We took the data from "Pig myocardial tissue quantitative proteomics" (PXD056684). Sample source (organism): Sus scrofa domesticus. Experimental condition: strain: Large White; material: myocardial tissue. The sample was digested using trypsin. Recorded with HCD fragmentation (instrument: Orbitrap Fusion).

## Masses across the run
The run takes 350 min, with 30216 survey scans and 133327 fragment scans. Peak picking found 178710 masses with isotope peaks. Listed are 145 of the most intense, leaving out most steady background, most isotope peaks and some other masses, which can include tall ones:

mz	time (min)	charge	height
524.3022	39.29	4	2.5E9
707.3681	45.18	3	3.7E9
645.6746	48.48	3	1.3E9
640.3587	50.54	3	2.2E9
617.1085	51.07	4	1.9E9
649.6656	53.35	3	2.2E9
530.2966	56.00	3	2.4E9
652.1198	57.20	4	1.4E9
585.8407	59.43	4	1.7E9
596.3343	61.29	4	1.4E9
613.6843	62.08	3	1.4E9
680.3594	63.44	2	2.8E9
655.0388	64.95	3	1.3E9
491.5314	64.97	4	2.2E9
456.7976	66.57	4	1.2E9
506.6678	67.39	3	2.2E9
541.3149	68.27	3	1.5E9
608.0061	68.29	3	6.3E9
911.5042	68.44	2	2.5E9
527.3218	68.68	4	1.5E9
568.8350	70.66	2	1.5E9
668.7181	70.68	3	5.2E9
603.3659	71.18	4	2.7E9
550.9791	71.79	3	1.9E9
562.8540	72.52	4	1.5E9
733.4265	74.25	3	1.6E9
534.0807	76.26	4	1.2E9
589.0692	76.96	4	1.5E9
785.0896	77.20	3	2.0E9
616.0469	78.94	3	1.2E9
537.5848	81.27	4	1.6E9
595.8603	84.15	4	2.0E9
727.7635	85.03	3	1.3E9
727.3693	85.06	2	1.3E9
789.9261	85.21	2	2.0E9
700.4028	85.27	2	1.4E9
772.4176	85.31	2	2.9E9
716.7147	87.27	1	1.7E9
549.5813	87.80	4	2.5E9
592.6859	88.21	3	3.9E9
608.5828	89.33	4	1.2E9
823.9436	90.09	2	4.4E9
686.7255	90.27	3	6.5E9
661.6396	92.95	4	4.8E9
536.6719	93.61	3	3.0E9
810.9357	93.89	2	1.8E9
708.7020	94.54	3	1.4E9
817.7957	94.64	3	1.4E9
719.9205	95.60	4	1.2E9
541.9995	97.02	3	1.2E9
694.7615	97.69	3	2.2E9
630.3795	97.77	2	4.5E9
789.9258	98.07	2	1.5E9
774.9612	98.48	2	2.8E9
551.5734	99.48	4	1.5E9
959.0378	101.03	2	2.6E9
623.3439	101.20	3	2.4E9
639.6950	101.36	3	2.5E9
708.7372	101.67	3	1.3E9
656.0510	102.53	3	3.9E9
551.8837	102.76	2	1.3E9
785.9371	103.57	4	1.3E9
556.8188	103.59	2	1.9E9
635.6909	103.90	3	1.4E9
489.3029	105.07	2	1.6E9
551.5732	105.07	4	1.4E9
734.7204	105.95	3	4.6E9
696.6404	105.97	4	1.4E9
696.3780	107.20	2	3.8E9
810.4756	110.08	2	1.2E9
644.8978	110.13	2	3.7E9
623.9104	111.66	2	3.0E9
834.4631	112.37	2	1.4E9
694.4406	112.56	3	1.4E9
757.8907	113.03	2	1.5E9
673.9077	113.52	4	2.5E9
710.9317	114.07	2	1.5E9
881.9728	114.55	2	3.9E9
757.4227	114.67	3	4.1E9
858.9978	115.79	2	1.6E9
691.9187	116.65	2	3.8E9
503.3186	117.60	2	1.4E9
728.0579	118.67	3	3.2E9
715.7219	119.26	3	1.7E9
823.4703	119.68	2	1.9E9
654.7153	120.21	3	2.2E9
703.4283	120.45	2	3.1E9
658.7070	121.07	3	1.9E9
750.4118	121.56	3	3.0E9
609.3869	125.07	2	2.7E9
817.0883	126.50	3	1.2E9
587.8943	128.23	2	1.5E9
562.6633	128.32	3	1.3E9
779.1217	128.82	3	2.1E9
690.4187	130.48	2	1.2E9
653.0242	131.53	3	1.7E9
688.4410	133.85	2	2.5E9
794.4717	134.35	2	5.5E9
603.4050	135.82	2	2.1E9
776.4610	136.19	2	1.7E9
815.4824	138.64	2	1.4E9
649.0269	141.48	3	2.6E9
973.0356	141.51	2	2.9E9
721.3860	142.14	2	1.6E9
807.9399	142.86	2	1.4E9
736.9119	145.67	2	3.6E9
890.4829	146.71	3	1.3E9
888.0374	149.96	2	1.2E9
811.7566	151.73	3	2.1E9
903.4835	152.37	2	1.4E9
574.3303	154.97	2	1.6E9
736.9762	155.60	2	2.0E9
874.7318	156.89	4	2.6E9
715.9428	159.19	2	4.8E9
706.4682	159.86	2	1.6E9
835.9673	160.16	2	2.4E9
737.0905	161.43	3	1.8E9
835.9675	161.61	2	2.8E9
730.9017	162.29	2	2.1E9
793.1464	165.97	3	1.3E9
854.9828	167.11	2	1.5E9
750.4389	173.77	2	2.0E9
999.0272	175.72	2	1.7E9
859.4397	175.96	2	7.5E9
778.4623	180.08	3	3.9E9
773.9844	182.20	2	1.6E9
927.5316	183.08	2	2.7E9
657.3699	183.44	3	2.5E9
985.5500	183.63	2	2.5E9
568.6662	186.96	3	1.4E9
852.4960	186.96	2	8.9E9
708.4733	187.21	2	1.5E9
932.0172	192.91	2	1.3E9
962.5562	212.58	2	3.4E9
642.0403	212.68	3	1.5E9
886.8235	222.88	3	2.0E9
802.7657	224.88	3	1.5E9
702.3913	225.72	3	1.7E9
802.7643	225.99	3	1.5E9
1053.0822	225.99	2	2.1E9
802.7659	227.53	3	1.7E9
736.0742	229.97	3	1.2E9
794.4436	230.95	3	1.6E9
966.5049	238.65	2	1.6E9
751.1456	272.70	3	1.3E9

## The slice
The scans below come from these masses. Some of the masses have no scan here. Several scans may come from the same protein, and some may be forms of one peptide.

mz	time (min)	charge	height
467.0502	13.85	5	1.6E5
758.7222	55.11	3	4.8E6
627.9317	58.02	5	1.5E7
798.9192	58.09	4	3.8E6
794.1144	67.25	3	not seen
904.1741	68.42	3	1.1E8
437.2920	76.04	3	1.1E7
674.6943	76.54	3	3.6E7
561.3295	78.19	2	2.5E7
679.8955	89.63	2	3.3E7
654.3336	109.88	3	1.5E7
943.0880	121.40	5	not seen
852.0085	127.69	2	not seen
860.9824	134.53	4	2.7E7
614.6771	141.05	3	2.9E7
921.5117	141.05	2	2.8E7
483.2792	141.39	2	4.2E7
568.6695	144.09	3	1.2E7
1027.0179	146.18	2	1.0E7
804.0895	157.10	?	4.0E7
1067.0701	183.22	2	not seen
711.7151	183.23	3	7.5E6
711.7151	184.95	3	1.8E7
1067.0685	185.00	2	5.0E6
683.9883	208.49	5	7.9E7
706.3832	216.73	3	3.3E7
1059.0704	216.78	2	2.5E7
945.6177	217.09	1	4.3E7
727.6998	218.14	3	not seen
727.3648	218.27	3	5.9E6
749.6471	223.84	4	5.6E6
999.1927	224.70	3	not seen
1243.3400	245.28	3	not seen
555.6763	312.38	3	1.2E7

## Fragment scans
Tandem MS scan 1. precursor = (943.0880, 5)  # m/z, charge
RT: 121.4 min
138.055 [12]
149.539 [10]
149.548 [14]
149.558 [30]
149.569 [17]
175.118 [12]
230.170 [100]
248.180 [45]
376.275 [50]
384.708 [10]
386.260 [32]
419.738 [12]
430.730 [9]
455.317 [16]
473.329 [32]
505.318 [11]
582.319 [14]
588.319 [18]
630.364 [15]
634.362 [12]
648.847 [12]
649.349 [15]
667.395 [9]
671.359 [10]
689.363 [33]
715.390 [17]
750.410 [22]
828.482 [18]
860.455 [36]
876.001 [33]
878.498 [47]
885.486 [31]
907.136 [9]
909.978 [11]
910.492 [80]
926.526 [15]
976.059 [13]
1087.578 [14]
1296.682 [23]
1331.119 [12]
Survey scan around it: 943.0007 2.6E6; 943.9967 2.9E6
Top hit: [+229.1629]-ETQTPVMAQPK[+229.1629]EDEEEEDDVVTPK[+229.1629]PPIEPEEEK[+229.1629] as its M+2 isotope
Assignment confidence: 0.90
Marked peaks: 230.170: intact tag, 376.275: y1, 430.730: y5++, 505.318: y2, 588.319: b3, 634.362: y3, 648.847: y9++, 649.349: y9++ iso1, 671.359: b4-H2O, 689.363: b4, 860.455: y5, 876.001: y11++, 885.486: b6, 926.526: y12++, 976.059: y13++, 1296.682: y9

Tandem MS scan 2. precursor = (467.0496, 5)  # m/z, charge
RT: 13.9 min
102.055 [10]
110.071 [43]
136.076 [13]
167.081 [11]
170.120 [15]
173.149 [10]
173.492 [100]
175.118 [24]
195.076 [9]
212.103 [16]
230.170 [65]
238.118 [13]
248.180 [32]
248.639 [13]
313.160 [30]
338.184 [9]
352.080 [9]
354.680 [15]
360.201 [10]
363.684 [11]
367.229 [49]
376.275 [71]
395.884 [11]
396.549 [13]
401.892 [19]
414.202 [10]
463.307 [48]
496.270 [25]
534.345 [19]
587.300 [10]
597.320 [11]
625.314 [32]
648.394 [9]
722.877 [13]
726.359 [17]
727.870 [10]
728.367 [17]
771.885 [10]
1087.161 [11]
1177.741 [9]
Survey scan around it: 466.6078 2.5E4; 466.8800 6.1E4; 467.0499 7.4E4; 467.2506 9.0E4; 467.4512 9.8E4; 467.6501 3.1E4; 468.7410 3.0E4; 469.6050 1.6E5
Top hit: [+229.1629]-HEETPGHRPTTNPNASK[+229.1629]
Assignment confidence: 0.99
Marked peaks: 102.055: immonium E, 110.071: immonium H, 212.103: internal-NP, 230.170: intact tag, 248.639: b2++, 313.160: b3++, 354.680: b4-H2O++, 363.684: b4++, 367.229: b1, 376.275: y1, 463.307: y2, 496.270: b2, 534.345: y3, 587.300: b8++, 597.320: a3, 625.314: b3, 726.359: b4, 727.870: b11-H2O++, 728.367: b11-NH3++

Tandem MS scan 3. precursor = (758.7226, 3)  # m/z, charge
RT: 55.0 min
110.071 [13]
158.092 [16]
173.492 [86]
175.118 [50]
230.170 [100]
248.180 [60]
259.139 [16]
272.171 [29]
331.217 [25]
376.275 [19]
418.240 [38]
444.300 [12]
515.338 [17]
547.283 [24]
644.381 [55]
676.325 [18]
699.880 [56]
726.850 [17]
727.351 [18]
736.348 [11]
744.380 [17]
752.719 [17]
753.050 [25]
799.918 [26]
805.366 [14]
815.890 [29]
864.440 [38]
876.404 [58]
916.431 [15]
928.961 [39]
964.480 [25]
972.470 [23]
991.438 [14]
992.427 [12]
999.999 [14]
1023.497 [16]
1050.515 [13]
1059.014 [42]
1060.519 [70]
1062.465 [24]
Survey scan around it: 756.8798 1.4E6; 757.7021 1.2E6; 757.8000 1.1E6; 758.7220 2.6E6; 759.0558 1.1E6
Top hit: [+229.1629]-TLAEINANRADAEEEAATR
Assignment confidence: 0.99
Marked peaks: 158.092: y1-NH3, 175.118: y1, 230.170: intact tag, 259.139: y2-NH3, 331.217: b1, 418.240: y4, 444.300: b2, 515.338: b3, 547.283: y5, 644.381: b4, 676.325: y6, 699.880: b11++, 752.719: precursor-H2O+++, 753.050: precursor-NH3+++, 799.918: b13++, 805.366: y7, 815.890: y15++, 864.440: b14++, 876.404: y8, 928.961: b15++, 964.480: b16++, 972.470: y18++, 991.438: y9, 999.999: b17++, 1050.515: b18++, 1062.465: y10

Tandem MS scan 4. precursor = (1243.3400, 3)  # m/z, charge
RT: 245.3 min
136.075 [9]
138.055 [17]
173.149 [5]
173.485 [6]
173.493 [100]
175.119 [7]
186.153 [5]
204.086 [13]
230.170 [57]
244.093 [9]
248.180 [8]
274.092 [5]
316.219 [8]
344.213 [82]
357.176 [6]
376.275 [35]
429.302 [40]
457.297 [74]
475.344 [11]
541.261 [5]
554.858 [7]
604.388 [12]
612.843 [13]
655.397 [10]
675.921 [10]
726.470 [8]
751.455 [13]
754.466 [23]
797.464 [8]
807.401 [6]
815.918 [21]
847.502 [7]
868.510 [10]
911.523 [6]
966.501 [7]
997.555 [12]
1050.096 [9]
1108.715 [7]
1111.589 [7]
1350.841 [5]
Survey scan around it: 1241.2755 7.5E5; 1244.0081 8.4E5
Top hit: [+229.1629]-NIPTVNENLENYYLEVNELEK[+229.1629]FEVK[+229.1629]
Assignment confidence: 0.99
Marked peaks: 136.075: immonium Y, 230.170: intact tag, 244.093: internal-NE, 316.219: a1, 344.213: b1, 357.176: internal-ENL, 376.275: y1, 429.302: a2, 457.297: b2, 475.344: y2, 541.261: internal-PTVNE, 554.858: y5++, 604.388: y3, 655.397: b4, 675.921: y7++, 726.470: a5, 751.455: y4, 754.466: b5, 797.464: y9++, 868.510: b6, 911.523: y11++, 997.555: b7, 1108.715: y5, 1111.589: b8, 1350.841: y7

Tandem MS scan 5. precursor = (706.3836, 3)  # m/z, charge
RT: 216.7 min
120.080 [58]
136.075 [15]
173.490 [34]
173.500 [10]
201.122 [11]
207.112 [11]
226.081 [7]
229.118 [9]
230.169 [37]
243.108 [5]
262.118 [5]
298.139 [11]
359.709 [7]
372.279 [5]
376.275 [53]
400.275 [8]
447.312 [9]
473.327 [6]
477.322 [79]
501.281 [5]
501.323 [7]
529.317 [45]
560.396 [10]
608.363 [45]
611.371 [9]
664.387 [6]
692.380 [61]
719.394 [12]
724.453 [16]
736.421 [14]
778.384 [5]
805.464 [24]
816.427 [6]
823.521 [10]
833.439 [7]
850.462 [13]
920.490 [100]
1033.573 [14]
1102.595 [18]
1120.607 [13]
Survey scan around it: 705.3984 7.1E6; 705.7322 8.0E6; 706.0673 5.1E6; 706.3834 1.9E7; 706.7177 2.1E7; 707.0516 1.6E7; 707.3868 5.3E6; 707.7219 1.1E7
Top hit: [+229.1629]-GLEYLDLSFNQMTK[+229.1629]
Assignment confidence: 0.99
Marked peaks: 120.080: immonium F, 136.075: immonium Y, 201.122: internal-LS, 229.118: internal-LD, 230.169: intact tag, 243.108: internal-NQ, 262.118: internal-FN, 359.709: y4-H2O++, 372.279: a2, 376.275: y1, 400.275: b2, 477.322: y2, 501.323: a3, 529.317: b3, 608.363: y3, 664.387: a4, 692.380: b4, 719.394: y4-NH3, 736.421: y4, 805.464: b5, 833.439: y5-NH3, 850.462: y5, 920.490: b6, 1033.573: b7, 1102.595: b8-H2O, 1120.607: b8

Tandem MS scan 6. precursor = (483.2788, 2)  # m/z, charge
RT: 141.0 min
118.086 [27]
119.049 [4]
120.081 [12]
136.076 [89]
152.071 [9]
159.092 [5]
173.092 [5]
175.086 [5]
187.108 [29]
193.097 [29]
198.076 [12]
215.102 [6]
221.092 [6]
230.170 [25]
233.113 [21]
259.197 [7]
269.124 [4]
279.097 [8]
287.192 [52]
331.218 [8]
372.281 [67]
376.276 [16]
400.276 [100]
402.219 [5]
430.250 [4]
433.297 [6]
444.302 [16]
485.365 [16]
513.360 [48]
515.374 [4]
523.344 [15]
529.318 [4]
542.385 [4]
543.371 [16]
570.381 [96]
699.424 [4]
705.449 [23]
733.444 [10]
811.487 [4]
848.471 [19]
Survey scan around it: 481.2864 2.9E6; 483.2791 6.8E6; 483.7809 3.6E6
Top hit: [+229.1629]-GIIGYDV
Assignment confidence: 0.99
Marked peaks: 118.086: y1, 136.076: immonium Y, 193.097: internal-GY-CO, 215.102: y2-H2O, 221.092: internal-GY, 230.170: intact tag, 233.113: y2, 259.197: a1, 279.097: internal-YD, 287.192: b1, 372.281: a2, 400.276: b2, 485.365: a3, 513.360: b3, 542.385: a4, 570.381: b4, 705.449: a5, 733.444: b5, 848.471: b6

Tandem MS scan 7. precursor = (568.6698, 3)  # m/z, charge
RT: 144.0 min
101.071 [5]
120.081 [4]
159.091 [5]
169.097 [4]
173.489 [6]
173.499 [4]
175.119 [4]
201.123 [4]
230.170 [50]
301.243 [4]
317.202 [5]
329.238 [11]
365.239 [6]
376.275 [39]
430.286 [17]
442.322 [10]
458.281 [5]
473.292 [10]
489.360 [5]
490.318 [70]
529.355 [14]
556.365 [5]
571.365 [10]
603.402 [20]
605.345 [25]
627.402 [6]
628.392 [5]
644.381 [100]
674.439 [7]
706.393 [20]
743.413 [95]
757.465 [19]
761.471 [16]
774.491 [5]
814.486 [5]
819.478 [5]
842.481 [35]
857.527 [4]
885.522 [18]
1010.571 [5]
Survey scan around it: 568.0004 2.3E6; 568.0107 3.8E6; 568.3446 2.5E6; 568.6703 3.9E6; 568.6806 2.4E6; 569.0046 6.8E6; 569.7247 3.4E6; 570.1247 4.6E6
Top hit: [+229.1629]-SLVDLQLTN[+0.9840]NK[+229.1629]
Assignment confidence: 0.99
Marked peaks: 101.071: immonium Q, 230.170: intact tag, 317.202: b1, 376.275: y1, 430.286: b2, 473.292: y2-NH3, 490.318: y2, 529.355: b3, 605.345: y3, 644.381: b4, 706.393: y4, 757.465: b5, 819.478: y5, 857.527: a6, 885.522: b6

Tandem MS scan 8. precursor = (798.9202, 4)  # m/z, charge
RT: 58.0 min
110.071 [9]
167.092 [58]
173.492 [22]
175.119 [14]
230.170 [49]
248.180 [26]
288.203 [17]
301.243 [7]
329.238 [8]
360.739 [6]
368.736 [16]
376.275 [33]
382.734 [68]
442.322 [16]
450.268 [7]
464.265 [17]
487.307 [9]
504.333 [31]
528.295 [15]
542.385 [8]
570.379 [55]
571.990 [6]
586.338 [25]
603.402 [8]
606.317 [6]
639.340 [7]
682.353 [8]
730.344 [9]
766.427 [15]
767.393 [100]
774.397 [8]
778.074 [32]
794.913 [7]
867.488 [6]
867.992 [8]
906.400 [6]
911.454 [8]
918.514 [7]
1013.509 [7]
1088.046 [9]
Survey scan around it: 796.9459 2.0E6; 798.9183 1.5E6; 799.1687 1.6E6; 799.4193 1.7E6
Top hit: [+229.1629]-VLQH[+57.0215]YQEC[+57.0215]DK[+229.1629]VEETGSGNVQK[+229.1629]
Assignment confidence: 0.90
Marked peaks: 110.071: immonium H, 230.170: intact tag, 301.243: a1, 329.238: b1, 376.275: y1, 382.734: b4++, 442.322: b2, 464.265: b5++, 487.307: y2-NH3, 504.333: y2, 528.295: b6++, 542.385: a3, 570.379: b3, 603.402: y3, 606.317: b10+++, 682.353: b12+++, 730.344: b9++, 867.488: y12++, 867.992: y12++ iso1, 918.514: y7

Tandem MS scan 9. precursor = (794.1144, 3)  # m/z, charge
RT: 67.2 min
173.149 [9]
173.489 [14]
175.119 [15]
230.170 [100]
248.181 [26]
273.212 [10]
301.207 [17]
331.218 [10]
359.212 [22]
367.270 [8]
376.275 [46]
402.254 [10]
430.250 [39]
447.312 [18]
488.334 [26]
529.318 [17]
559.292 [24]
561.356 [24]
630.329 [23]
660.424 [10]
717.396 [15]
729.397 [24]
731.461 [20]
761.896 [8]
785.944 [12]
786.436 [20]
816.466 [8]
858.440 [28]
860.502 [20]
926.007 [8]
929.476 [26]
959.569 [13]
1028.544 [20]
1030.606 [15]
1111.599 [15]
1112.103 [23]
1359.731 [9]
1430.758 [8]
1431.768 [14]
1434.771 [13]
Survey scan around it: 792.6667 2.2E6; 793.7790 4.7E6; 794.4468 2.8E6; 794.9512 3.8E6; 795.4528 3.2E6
Top hit: [+229.1629]-EAVTSVQEESDLEK[+229.1629]K[+229.1629] as its M+1 isotope
Assignment confidence: 0.99
Marked peaks: 230.170: intact tag, 331.218: a1, 359.212: b1, 367.270: y2++, 376.275: y1, 402.254: a2, 430.250: b2, 488.334: y4++, 529.318: b3, 717.396: b5, 816.466: b6, 926.007: y12++

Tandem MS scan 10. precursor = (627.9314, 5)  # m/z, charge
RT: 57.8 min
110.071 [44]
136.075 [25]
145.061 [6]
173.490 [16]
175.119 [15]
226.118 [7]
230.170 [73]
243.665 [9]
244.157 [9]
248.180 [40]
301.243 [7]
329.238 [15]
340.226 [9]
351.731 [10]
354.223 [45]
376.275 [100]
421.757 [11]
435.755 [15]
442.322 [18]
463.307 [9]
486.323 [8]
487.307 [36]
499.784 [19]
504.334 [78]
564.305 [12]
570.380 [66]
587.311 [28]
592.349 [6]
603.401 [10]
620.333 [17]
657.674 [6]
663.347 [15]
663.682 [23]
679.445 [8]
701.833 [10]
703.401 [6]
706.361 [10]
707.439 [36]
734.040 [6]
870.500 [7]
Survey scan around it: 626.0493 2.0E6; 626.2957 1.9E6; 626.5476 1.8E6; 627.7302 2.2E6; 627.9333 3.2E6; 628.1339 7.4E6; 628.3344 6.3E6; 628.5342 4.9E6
Against scan 8, the neutral mass is about 57.03 Da lighter. Recurring here: scan 8's b1, b2, b3, y1, y2 and y3. Shifted by that mass, divided by the ion's charge: scan 8's b4++ to 354.223, b5++ to 435.755, b6++ to 499.784, b9++ to 701.833, b10+++ to 587.311.
Top hit: [+229.1629]-VLQHYQEC[+57.0215]DK[+229.1629]VEETGSGNVQK[+229.1629]
Assignment confidence: 0.99
Marked peaks: 110.071: immonium H, 136.075: immonium Y, 145.061: internal-GS, 230.170: intact tag, 244.157: y2-NH3++, 301.243: a1, 329.238: b1, 354.223: b4++, 376.275: y1, 435.755: b5++, 442.322: b2, 486.323: y2-H2O, 487.307: y2-NH3, 499.784: b6++, 504.334: y2, 564.305: b7++, 570.380: b3, 587.311: b10+++, 603.401: y3, 620.333: b11+++, 663.347: b12+++, 663.682: b12+++ iso1, 679.445: a4, 701.833: b9++, 706.361: b13+++, 707.439: b4, 870.500: b5

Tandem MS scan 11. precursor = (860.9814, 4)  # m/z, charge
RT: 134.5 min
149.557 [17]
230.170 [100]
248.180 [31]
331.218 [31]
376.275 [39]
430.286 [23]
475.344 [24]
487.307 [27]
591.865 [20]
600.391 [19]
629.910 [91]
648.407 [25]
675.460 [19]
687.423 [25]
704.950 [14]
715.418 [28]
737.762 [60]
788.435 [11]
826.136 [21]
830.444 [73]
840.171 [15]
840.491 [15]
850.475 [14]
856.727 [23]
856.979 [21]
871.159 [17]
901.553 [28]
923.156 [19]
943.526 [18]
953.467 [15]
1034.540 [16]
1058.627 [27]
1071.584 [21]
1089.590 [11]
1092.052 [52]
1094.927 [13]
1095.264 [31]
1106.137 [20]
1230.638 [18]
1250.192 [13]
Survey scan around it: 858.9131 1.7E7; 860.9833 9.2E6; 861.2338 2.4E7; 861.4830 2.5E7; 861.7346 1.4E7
Top hit: [+229.1629]-TVGIDDITGEPLVQREDDK[+229.1629]PETVVK[+229.1629]
Assignment confidence: 0.99
Marked peaks: 230.170: intact tag, 331.218: b1, 376.275: y1, 430.286: b2, 475.344: y2, 487.307: b3, 600.391: b4, 629.910: y7++, 675.460: y4, 687.423: y8++, 715.418: b5, 737.762: y15+++, 830.444: b6, 856.727: precursor-NH3++++, 856.979: precursor-NH3++++ iso1, 871.159: y19+++, 901.553: y6, 943.526: b7, 1034.540: b17++, 1092.052: b18++, 1106.137: y15++, 1230.638: b10

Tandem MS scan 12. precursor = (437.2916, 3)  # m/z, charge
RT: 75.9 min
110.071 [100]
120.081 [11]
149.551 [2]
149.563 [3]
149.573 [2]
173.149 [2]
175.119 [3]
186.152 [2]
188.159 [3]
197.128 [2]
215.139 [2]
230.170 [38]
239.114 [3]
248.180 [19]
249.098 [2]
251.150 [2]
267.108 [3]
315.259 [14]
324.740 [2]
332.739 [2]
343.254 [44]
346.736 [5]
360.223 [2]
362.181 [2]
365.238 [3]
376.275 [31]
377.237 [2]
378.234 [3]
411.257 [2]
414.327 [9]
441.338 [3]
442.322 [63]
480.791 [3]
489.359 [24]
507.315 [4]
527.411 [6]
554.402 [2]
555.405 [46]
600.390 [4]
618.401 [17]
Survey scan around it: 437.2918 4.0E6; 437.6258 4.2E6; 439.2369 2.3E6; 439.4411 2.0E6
Top hit: [+229.1629]-LVLHELK[+229.1629]
Assignment confidence: 0.99
Marked peaks: 110.071: immonium H, 230.170: intact tag, 239.114: internal-HE-CO, 249.098: internal-HE-H2O, 251.150: internal-LH, 267.108: internal-HE, 315.259: a1, 343.254: b1, 346.736: b4++, 376.275: y1, 378.234: y4++, 411.257: b5++, 414.327: a2, 442.322: b2, 489.359: y2, 527.411: a3, 555.405: b3, 600.390: y3-H2O, 618.401: y3

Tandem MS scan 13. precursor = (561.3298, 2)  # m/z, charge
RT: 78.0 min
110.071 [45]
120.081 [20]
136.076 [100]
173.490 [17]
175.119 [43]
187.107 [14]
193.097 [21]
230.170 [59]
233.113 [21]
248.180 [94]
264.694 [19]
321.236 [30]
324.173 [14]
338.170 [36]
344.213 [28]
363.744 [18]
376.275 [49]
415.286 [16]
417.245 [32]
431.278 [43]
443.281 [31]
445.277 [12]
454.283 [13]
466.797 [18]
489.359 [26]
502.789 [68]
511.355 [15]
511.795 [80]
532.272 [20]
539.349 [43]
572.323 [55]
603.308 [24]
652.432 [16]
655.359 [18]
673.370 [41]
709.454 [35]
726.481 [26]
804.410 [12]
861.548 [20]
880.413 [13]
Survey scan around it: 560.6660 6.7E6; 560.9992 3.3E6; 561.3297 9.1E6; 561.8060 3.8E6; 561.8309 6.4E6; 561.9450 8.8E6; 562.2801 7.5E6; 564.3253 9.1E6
Top hit: [+229.1629]-RGIIGYDV
Assignment confidence: 0.90
Marked peaks: 136.076: immonium Y, 230.170: intact tag, 233.113: y2, 363.744: b5++, 445.277: b6++, 502.789: b7++, 539.349: b3-NH3, 652.432: b4-NH3, 709.454: b5-NH3, 726.481: b5
Likely co-fragmented peptide: [+229.1629]-NVETMNYADIER (3+), giving 175.119: y1, 417.245: y3, 443.281: b2, 532.272: y4, 572.323: b3, 603.308: y5, 673.370: b4, 804.410: b5, 880.413: y7

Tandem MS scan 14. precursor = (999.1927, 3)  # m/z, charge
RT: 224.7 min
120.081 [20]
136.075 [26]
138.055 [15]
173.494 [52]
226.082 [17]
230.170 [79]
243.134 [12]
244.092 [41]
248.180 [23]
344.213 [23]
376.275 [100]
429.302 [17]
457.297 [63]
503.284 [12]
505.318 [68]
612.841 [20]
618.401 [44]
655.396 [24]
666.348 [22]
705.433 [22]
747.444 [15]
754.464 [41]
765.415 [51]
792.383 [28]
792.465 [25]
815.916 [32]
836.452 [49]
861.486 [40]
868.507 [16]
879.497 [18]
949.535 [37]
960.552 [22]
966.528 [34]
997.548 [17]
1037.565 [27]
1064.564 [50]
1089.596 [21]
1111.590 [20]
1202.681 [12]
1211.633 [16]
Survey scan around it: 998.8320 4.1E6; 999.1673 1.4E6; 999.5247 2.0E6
Against scan 4, this peptide measures about 732.44 Da lighter. The peaks in common include that scan's b1, b2, b4, b5, b6, b7, b8 and y1. Moved by the same mass: that scan's y7 to 618.401 (y3 here).
Top hit: [+229.1629]-NIPTVNENLENYYLEVNELEK[+229.1629]
Assignment confidence: 0.99
Marked peaks: 136.075: immonium Y, 226.082: internal-NE-H2O, 230.170: intact tag, 243.134: internal-LE, 244.092: internal-NE, 344.213: b1, 376.275: y1, 429.302: a2, 457.297: b2, 505.318: y2, 618.401: y3, 655.396: b4, 747.444: y4, 754.464: b5, 861.486: y5, 868.507: b6, 960.552: y6, 997.548: b7, 1089.596: y7, 1111.590: b8, 1202.681: y8

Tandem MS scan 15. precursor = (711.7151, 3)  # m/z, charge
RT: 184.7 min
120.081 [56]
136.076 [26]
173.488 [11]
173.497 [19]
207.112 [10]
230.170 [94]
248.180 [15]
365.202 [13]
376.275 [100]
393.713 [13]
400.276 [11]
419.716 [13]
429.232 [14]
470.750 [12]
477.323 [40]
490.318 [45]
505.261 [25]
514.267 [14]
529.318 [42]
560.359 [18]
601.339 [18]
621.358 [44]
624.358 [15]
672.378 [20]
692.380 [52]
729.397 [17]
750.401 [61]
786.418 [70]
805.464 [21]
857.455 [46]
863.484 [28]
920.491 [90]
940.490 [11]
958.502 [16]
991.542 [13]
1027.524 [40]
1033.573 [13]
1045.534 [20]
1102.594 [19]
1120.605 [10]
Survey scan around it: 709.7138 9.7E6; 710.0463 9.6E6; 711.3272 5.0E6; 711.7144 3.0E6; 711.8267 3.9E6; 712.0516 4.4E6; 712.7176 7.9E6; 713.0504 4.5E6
Compared with scan 5, the neutral mass is about 15.99 Da heavier. Recurring here: that scan's b3, b4, b5, b6, b7, b8, y1 and y2. Shifted by that mass: that scan's y3 to 624.358.
Top hit: [+229.1629]-GLEYLDLSFNQM[+15.9949]TK[+229.1629]
Assignment confidence: 0.99
Marked peaks: 120.081: immonium F, 136.076: immonium Y, 230.170: intact tag, 376.275: y1, 400.276: b2, 429.232: internal-LDLS, 477.323: y2, 505.261: internal-YLDL, 529.318: b3, 560.359: y3-CH4SO, 624.358: y3, 692.380: b4, 805.464: b5, 920.491: b6, 1033.573: b7, 1102.594: b8-H2O, 1120.605: b8
Likely co-fragmented peptide: [+229.1629]-LEEAGGATSVQIEMNK[+229.1629] (3+), giving 490.318: y2, 601.339: b3, 621.358: y3, 672.378: b4, 729.397: b5, 750.401: y4, 786.418: b6, 857.455: b7, 863.484: y5, 958.502: b8, 991.542: y6, 1045.534: b9

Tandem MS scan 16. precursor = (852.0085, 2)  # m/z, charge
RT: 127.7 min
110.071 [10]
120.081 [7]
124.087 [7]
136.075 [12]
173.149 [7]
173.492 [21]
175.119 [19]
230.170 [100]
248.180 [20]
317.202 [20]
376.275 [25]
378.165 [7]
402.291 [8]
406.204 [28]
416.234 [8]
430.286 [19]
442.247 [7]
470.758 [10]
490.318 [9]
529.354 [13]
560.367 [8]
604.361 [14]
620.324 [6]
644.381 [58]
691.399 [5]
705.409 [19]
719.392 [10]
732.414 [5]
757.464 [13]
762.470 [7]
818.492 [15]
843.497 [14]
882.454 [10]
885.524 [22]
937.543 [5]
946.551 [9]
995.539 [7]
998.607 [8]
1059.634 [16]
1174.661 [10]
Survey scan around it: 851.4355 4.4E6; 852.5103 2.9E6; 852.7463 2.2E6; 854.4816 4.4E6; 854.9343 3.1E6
Compared with scan 7, the neutral mass is about 0.99 Da lighter. Recurring here: scan 7's b1, b2, b3, b4, b5, b6, y1 and y2. Moved by the same mass: scan 7's y3 to 604.361, y4 to 705.409, y5 to 818.492.
Top hit: [+229.1629]-SLVDLQLTNNK[+229.1629]
Assignment confidence: 0.99
Marked peaks: 230.170: intact tag, 317.202: b1, 376.275: y1, 402.291: a2, 430.286: b2, 490.318: y2, 529.354: b3, 604.361: y3, 644.381: b4, 705.409: y4, 757.464: b5, 818.492: y5, 843.497: precursor-NH3++, 885.524: b6, 946.551: y6, 998.607: b7, 1059.634: y7, 1174.661: y8

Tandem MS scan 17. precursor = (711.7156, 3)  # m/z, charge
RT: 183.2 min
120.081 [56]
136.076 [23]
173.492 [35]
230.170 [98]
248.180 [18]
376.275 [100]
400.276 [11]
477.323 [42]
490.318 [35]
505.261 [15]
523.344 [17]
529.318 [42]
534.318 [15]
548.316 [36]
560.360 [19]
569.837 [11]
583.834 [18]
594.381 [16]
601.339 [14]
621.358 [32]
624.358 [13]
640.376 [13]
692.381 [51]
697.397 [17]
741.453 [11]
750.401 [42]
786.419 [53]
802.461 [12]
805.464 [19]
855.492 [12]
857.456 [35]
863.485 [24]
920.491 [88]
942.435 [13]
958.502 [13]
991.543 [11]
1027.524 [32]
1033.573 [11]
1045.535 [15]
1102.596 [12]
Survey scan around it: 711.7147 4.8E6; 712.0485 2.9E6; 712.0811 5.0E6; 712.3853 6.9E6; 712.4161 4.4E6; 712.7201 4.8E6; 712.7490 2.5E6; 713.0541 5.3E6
The same precursor as scan 15. The peaks in common include scan 15's b3, b4, b5, b6, b7, y1, y2 and y3.
Top hit: [+229.1629]-GLEYLDLSFNQM[+15.9949]TK[+229.1629]
Assignment confidence: 0.99
Marked peaks: 120.081: immonium F, 136.076: immonium Y, 230.170: intact tag, 376.275: y1, 400.276: b2, 477.323: y2, 505.261: internal-YLDL, 529.318: b3, 560.360: y3-CH4SO, 624.358: y3, 692.381: b4, 802.461: y5-CH4SO, 805.464: b5, 920.491: b6, 1033.573: b7, 1102.596: b8-H2O
Likely co-fragmented peptide: [+229.1629]-LEEAGGATSVQIEMNK[+229.1629] (3+), giving 490.318: y2, 601.339: b3, 621.358: y3, 750.401: y4, 786.419: b6, 857.456: b7, 863.485: y5, 958.502: b8, 991.543: y6, 1045.535: b9

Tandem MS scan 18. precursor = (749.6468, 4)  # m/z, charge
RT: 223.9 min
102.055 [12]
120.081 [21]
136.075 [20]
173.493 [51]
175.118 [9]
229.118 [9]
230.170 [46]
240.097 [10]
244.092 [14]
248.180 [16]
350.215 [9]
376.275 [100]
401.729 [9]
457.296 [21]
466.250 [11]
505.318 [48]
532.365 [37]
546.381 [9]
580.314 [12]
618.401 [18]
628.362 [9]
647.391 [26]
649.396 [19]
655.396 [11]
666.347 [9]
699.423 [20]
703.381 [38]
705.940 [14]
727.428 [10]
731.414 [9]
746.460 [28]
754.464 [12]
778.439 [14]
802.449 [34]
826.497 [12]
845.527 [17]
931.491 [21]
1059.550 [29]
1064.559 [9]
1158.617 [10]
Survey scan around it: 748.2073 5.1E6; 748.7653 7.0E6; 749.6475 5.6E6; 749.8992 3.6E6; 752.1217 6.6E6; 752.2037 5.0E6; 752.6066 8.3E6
The same neutral mass as scan 14, at another charge. The peaks in common include that scan's b2, b4, b5, y1, y2 and y3.
Top hit: [+229.1629]-NIPTVNENLENYYLEVNELEK[+229.1629]
Assignment confidence: 0.90
Marked peaks: 102.055: immonium E, 136.075: immonium Y, 230.170: intact tag, 376.275: y1, 457.296: b2, 505.318: y2, 618.401: y3, 655.396: b4, 754.464: b5

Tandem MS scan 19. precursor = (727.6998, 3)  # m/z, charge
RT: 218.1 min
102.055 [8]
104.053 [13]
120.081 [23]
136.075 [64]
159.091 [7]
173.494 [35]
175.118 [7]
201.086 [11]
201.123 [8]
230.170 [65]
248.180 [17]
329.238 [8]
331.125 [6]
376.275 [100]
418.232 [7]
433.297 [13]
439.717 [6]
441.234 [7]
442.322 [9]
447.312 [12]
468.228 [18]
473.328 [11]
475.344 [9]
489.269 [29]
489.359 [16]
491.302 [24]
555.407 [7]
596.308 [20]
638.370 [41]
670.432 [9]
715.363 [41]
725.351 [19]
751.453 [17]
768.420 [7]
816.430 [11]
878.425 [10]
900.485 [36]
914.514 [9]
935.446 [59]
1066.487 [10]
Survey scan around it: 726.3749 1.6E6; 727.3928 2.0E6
Top hit: [+229.1629]-MGAPEYGMAEYLFDK[+229.1629] as its M+1 isotope
Assignment confidence: 0.99
Marked peaks: 102.055: immonium E, 104.053: immonium M, 120.081: immonium F, 136.075: immonium Y, 201.086: internal-AE, 230.170: intact tag, 376.275: y1, 418.232: b2, 489.269: b3, 491.302: y2, 638.370: y3, 715.363: b5, 751.453: y4, 878.425: b6, 914.514: y5, 935.446: b7, 1066.487: b8

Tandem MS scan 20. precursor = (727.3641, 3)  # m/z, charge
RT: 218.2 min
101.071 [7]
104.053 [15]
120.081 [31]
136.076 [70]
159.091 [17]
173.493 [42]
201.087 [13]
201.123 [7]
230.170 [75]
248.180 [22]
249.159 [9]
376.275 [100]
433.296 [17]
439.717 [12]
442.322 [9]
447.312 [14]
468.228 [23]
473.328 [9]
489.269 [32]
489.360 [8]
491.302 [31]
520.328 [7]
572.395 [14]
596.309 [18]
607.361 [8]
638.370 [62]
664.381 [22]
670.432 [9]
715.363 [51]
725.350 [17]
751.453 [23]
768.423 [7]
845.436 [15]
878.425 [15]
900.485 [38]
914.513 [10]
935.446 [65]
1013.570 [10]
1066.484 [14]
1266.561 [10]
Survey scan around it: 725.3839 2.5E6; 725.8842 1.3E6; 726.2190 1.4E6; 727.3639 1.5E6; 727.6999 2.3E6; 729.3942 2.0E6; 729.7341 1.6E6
Top hit: [+229.1629]-MGAPEYGMAEYLFDK[+229.1629]
Assignment confidence: 0.99
Marked peaks: 104.053: immonium M, 120.081: immonium F, 136.076: immonium Y, 201.087: internal-AE, 230.170: intact tag, 376.275: y1, 489.269: b3, 491.302: y2, 638.370: y3, 715.363: b5, 751.453: y4, 878.425: b6, 914.513: y5, 935.446: b7, 1066.484: b8, 1266.561: b10

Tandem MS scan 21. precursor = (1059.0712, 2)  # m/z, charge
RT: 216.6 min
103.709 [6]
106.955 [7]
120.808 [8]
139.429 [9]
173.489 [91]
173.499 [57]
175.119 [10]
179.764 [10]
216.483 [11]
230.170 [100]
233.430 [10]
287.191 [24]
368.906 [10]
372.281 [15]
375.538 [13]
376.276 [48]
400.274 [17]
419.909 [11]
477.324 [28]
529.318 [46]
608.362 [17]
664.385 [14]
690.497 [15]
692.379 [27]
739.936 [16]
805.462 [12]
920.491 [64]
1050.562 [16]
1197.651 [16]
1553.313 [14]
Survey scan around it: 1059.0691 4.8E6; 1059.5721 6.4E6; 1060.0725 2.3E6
Same neutral mass as scan 5, at another charge and at about the same time. Shared peaks include scan 5's b2, b3, b4, b5, b6, y1, y2 and y3.
Top hit: [+229.1629]-GLEYLDLSFNQMTK[+229.1629]
Assignment confidence: 0.99
Marked peaks: 230.170: intact tag, 287.191: b1, 372.281: a2, 376.276: y1, 400.274: b2, 477.324: y2, 529.318: b3, 608.362: y3, 664.385: a4, 692.379: b4, 805.462: b5, 920.491: b6, 1050.562: precursor-NH3++, 1197.651: y8

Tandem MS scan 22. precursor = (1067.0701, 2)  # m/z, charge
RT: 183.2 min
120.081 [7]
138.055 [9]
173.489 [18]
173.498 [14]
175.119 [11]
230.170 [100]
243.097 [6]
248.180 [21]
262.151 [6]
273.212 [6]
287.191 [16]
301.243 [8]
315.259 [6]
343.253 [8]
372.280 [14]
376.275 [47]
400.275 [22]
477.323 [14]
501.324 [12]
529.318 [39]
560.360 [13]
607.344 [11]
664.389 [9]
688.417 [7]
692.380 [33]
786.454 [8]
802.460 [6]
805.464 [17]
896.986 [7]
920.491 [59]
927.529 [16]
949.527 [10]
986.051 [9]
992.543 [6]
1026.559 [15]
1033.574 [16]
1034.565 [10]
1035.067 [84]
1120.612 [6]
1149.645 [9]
The same neutral mass as scan 17, at another charge and at about the same time. Recurring here: that scan's b2, b3, b4, b5, b6, b7, y1 and y2.
Top hit: [+229.1629]-GLEYLDLSFNQM[+15.9949]TK[+229.1629]
Assignment confidence: 0.99
Marked peaks: 120.081: immonium F, 230.170: intact tag, 287.191: b1, 372.280: a2, 376.275: y1, 400.275: b2, 477.323: y2, 501.324: a3, 529.318: b3, 560.360: y3-CH4SO, 664.389: a4, 688.417: y4-CH4SO, 692.380: b4, 802.460: y5-CH4SO, 805.464: b5, 920.491: b6, 949.527: y6-CH4SO, 1033.574: b7, 1035.067: precursor-CH4SO++, 1120.612: b8, 1149.645: y8-CH4SO

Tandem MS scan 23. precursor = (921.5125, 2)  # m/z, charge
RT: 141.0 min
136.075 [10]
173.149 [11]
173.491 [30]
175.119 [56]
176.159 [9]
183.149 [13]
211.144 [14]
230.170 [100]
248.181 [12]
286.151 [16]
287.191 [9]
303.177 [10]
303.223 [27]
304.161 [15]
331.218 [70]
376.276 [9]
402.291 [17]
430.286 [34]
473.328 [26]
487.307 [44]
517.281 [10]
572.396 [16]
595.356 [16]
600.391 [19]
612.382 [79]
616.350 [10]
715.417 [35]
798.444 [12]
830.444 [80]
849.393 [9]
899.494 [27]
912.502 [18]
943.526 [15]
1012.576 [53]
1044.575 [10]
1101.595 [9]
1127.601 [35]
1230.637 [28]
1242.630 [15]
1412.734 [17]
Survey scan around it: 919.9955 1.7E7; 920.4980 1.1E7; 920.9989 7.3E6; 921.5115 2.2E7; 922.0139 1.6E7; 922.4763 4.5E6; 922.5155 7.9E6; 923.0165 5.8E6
Relative to scan 11, the neutral mass is about 1598.89 Da lighter. Shared peaks include that scan's b1, b2, b3, b4, b5, b6, b7 and b10.
Top hit: [+229.1629]-TVGIDDITGEPLVQR
Assignment confidence: 0.99
Marked peaks: 175.119: y1, 183.149: internal-PL-CO, 211.144: internal-PL, 230.170: intact tag, 286.151: y2-NH3, 303.177: y2, 303.223: a1, 331.218: b1, 402.291: a2, 430.286: b2, 487.307: b3, 572.396: a4, 595.356: y5-NH3, 600.391: b4, 612.382: y5, 715.417: b5, 798.444: y7, 830.444: b6, 899.494: y8, 912.502: precursor-H2O++, 943.526: b7, 1012.576: y9, 1044.575: b8, 1101.595: b9, 1127.601: y10, 1230.637: b10, 1242.630: y11, 1412.734: y13

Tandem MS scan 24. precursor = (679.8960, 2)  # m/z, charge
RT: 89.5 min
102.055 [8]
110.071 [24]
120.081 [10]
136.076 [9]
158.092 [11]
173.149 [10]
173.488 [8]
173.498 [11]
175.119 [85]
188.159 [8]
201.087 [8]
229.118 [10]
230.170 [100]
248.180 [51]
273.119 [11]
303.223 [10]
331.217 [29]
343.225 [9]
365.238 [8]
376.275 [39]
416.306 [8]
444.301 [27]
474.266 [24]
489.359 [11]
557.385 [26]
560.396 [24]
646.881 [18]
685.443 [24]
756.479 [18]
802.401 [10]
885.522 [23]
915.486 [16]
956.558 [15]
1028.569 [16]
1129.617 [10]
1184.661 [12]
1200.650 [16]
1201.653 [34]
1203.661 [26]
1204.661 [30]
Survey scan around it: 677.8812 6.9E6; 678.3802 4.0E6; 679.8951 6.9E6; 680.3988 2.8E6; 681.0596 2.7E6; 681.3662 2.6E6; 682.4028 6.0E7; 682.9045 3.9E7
Top hit: [+229.1629]-TLLQAEALDR
Assignment confidence: 0.99
Marked peaks: 102.055: immonium E, 158.092: y1-NH3, 175.119: y1, 201.087: internal-AE, 229.118: internal-LD, 230.170: intact tag, 273.119: y2-NH3, 303.223: a1, 331.217: b1, 416.306: a2, 444.301: b2, 474.266: y4, 557.385: b3, 685.443: b4, 756.479: b5, 802.401: y7, 885.522: b6, 915.486: y8, 956.558: b7, 1028.569: y9, 1184.661: b9

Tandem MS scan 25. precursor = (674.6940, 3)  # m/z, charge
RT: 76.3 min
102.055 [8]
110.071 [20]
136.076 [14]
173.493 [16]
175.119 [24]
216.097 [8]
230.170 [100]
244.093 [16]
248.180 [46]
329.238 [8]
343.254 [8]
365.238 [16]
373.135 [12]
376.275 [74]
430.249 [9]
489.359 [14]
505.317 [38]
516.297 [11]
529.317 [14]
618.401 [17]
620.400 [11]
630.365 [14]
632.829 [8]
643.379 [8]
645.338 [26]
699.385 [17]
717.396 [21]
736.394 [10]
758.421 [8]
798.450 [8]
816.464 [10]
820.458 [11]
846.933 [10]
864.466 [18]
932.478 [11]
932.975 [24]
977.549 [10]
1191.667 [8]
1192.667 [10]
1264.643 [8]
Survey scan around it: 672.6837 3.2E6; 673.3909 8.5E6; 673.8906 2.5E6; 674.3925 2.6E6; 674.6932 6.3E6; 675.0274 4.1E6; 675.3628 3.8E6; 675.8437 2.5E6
Top hit: [+229.1629]-EAVTSVQEESDLEK[+229.1629]
Assignment confidence: 0.99
Marked peaks: 102.055: immonium E, 230.170: intact tag, 376.275: y1, 430.249: b2, 505.317: y2, 529.317: b3, 618.401: y3, 630.365: b4, 699.385: b5-H2O, 717.396: b5, 798.450: b6-H2O, 816.464: b6, 820.458: y5, 932.478: y6-NH3

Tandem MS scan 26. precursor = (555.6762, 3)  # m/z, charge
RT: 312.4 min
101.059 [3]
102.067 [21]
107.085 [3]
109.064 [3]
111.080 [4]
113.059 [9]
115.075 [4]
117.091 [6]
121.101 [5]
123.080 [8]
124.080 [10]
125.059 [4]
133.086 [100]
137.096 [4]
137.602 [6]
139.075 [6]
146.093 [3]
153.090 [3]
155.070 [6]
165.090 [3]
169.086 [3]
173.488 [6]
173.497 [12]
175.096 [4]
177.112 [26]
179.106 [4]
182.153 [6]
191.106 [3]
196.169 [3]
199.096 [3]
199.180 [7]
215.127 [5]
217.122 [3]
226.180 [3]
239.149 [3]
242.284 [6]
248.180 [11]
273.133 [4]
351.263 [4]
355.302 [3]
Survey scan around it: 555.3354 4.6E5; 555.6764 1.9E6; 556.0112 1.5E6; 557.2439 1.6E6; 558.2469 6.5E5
Top hit: not identified

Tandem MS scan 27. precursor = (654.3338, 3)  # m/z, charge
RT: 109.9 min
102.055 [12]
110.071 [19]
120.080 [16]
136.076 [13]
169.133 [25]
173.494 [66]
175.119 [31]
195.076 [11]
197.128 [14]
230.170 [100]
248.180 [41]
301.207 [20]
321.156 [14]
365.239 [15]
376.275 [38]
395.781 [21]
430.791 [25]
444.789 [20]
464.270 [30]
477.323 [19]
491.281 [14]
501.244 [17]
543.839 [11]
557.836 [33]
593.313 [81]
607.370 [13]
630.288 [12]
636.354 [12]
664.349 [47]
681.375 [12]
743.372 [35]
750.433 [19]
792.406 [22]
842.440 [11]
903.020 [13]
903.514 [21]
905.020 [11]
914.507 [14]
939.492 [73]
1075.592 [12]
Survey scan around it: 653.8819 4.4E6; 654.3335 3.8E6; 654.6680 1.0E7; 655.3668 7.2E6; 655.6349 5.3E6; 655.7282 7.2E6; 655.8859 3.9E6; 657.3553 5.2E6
Top hit: [+229.1629]-AYEAQTEPVLEYYR
Assignment confidence: 0.99
Marked peaks: 102.055: immonium E, 136.076: immonium Y, 175.119: y1, 230.170: intact tag, 301.207: b1, 321.156: y2-NH3, 464.270: b2, 501.244: y3, 593.313: b3, 630.288: y4, 636.354: a4, 664.349: b4, 743.372: y5, 792.406: b5, 842.440: y6, 939.492: y7

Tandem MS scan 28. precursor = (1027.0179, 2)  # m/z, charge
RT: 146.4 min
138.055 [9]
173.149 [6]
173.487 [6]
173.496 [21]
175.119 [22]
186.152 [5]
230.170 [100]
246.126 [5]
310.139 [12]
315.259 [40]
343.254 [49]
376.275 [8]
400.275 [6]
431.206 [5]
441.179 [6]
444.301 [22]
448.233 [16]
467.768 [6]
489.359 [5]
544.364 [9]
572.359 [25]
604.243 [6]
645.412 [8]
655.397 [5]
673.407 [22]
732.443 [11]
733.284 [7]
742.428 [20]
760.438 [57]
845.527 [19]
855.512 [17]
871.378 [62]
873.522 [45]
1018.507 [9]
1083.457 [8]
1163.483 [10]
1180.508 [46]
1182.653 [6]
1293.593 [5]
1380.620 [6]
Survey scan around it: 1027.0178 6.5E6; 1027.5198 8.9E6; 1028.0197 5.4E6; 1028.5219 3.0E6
Top hit: [+229.1629]-ITQTSLPPDMYEC[+57.0215]LR
Assignment confidence: 0.99
Marked peaks: 175.119: y1, 230.170: intact tag, 310.139: internal-PPD, 315.259: a1, 343.254: b1, 431.206: y3-NH3, 441.179: internal-PPDM, 444.301: b2, 448.233: y3, 544.364: a3, 572.359: b3, 604.243: internal-PPDMY, 645.412: a4, 655.397: b4-H2O, 673.407: b4, 732.443: a5, 733.284: internal-PPDMYE, 742.428: b5-H2O, 760.438: b5, 845.527: a6, 855.512: b6-H2O, 871.378: y6, 873.522: b6, 1018.507: precursor-NH3++, 1083.457: y8, 1163.483: y9-NH3, 1180.508: y9, 1182.653: b9, 1293.593: y10, 1380.620: y11

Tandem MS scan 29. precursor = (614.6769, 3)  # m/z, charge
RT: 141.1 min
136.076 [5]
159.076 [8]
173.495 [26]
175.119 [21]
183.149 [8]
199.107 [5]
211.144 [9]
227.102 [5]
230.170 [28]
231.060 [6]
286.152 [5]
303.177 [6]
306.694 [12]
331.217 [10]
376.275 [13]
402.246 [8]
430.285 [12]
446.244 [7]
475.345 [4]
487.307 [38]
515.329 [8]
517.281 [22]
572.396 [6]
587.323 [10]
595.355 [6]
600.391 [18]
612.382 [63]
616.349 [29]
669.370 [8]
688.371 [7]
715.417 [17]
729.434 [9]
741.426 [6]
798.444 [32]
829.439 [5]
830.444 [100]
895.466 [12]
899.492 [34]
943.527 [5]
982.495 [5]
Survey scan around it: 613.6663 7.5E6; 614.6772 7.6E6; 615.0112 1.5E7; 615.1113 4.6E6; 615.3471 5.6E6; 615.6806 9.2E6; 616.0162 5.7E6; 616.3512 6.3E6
The same neutral mass as scan 23, at another charge and at about the same time. The peaks in common include scan 23's b5, b6, b7, y1, y2, y5, y7 and y8.
Top hit: [+229.1629]-TVGIDDITGEPLVQR
Assignment confidence: 0.99
Marked peaks: 159.076: internal-TG, 175.119: y1, 183.149: internal-PL-CO, 199.107: internal-EP-CO, 211.144: internal-PL, 227.102: internal-EP, 230.170: intact tag, 231.060: internal-DD, 286.152: y2-NH3, 303.177: y2, 306.694: y5++, 331.217: b1, 402.246: y3, 430.285: b2, 487.307: b3, 515.329: y4, 572.396: a4, 595.355: y5-NH3, 600.391: b4, 612.382: y5, 715.417: b5, 741.426: y6, 798.444: y7, 830.444: b6, 899.492: y8, 943.527: b7

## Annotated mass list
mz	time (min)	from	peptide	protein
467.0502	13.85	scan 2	[+229.1629]-HEETPGHRPTTNPNASK[+229.1629]	CSRP1
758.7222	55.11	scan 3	[+229.1629]-TLAEINANRADAEEEAATR	Cytoplasmic dynein 1 intermediate chain 2 (A0A480J4T8)
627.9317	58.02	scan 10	[+229.1629]-VLQHYQEC[+57.0215]DK[+229.1629]VEETGSGNVQK[+229.1629]	Mitochondrial carrier homolog 2 (A0A480ND03)
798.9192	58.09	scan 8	[+229.1629]-VLQH[+57.0215]YQEC[+57.0215]DK[+229.1629]VEETGSGNVQK[+229.1629]	Mitochondrial carrier homolog 2 (A0A480ND03)
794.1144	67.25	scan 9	[+229.1629]-EAVTSVQEESDLEK[+229.1629]K[+229.1629] as its M+1 isotope	Cytoplasmic dynein 1 intermediate chain 2 (A0A480J4T8)
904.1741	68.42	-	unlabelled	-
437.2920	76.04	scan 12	[+229.1629]-LVLHELK[+229.1629]	AK3
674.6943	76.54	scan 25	[+229.1629]-EAVTSVQEESDLEK[+229.1629]	Cytoplasmic dynein 1 intermediate chain 2 (A0A480J4T8)
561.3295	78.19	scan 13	[+229.1629]-RGIIGYDV	ATP synthase F(0) complex subunit g, mitochondrial (A0A8D0XPE9)
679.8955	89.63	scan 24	[+229.1629]-TLLQAEALDR	AK3
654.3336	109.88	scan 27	[+229.1629]-AYEAQTEPVLEYYR	AK3
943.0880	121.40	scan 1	[+229.1629]-ETQTPVMAQPK[+229.1629]EDEEEEDDVVTPK[+229.1629]PPIEPEEEK[+229.1629] as its M+2 isotope	Cytoplasmic dynein 1 intermediate chain 2 (A0A480J4T8)
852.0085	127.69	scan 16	[+229.1629]-SLVDLQLTNNK[+229.1629]	LUM
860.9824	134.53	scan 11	[+229.1629]-TVGIDDITGEPLVQREDDK[+229.1629]PETVVK[+229.1629]	AK3
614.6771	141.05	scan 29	[+229.1629]-TVGIDDITGEPLVQR	AK3
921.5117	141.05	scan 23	[+229.1629]-TVGIDDITGEPLVQR	AK3
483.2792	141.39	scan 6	[+229.1629]-GIIGYDV	ATP synthase F(0) complex subunit g, mitochondrial (A0A8D0XPE9)
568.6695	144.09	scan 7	[+229.1629]-SLVDLQLTN[+0.9840]NK[+229.1629]	LUM
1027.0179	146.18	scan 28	[+229.1629]-ITQTSLPPDMYEC[+57.0215]LR	LUM
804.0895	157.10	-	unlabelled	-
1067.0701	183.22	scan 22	[+229.1629]-GLEYLDLSFNQM[+15.9949]TK[+229.1629]	LUM
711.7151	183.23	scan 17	[+229.1629]-GLEYLDLSFNQM[+15.9949]TK[+229.1629]	LUM
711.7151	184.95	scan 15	[+229.1629]-GLEYLDLSFNQM[+15.9949]TK[+229.1629]	LUM
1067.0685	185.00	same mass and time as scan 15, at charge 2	[+229.1629]-GLEYLDLSFNQM[+15.9949]TK[+229.1629]	LUM
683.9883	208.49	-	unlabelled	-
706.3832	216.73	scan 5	[+229.1629]-GLEYLDLSFNQMTK[+229.1629]	LUM
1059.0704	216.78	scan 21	[+229.1629]-GLEYLDLSFNQMTK[+229.1629]	LUM
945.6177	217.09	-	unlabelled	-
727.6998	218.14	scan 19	[+229.1629]-MGAPEYGMAEYLFDK[+229.1629] as its M+1 isotope	Ferritin (A0A8D0ZSF0)
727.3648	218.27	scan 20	[+229.1629]-MGAPEYGMAEYLFDK[+229.1629]	Ferritin (A0A8D0ZSF0)
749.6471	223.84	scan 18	[+229.1629]-NIPTVNENLENYYLEVNELEK[+229.1629]	LUM
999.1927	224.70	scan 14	[+229.1629]-NIPTVNENLENYYLEVNELEK[+229.1629]	LUM
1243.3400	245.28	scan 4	[+229.1629]-NIPTVNENLENYYLEVNELEK[+229.1629]FEVK[+229.1629]	LUM
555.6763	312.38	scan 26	unlabelled	-

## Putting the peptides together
- Scans 1, 3, 9 and 25: 4 peptides of Cytoplasmic dynein 1 intermediate chain 2 (A0A480J4T8). These scans cover residues 42-56, 153-185 and 611-629 of its 632 residues.
- Scans 4, 5, 7, 14, 15, 16, 17, 18, 21, 22 and 28: 5 peptides of Lumican (LUM, A0A8D1H059). These scans cover residues 150-160, 197-210, 280-304 and 328-342 of its 350 residues.
- Scans 6 and 13: 2 peptides of ATP synthase F(0) complex subunit g, mitochondrial (A0A8D0XPE9). These scans cover residues 92-99 of its 99 residues.
- Scans 11, 12, 23, 24, 27 and 29: 5 peptides of GTP:AMP phosphotransferase AK3, mitochondrial (AK3, A0A8D1W4U1). These scans cover residues 74-80, 95-104, 147-171 and 175-188 of its 227 residues.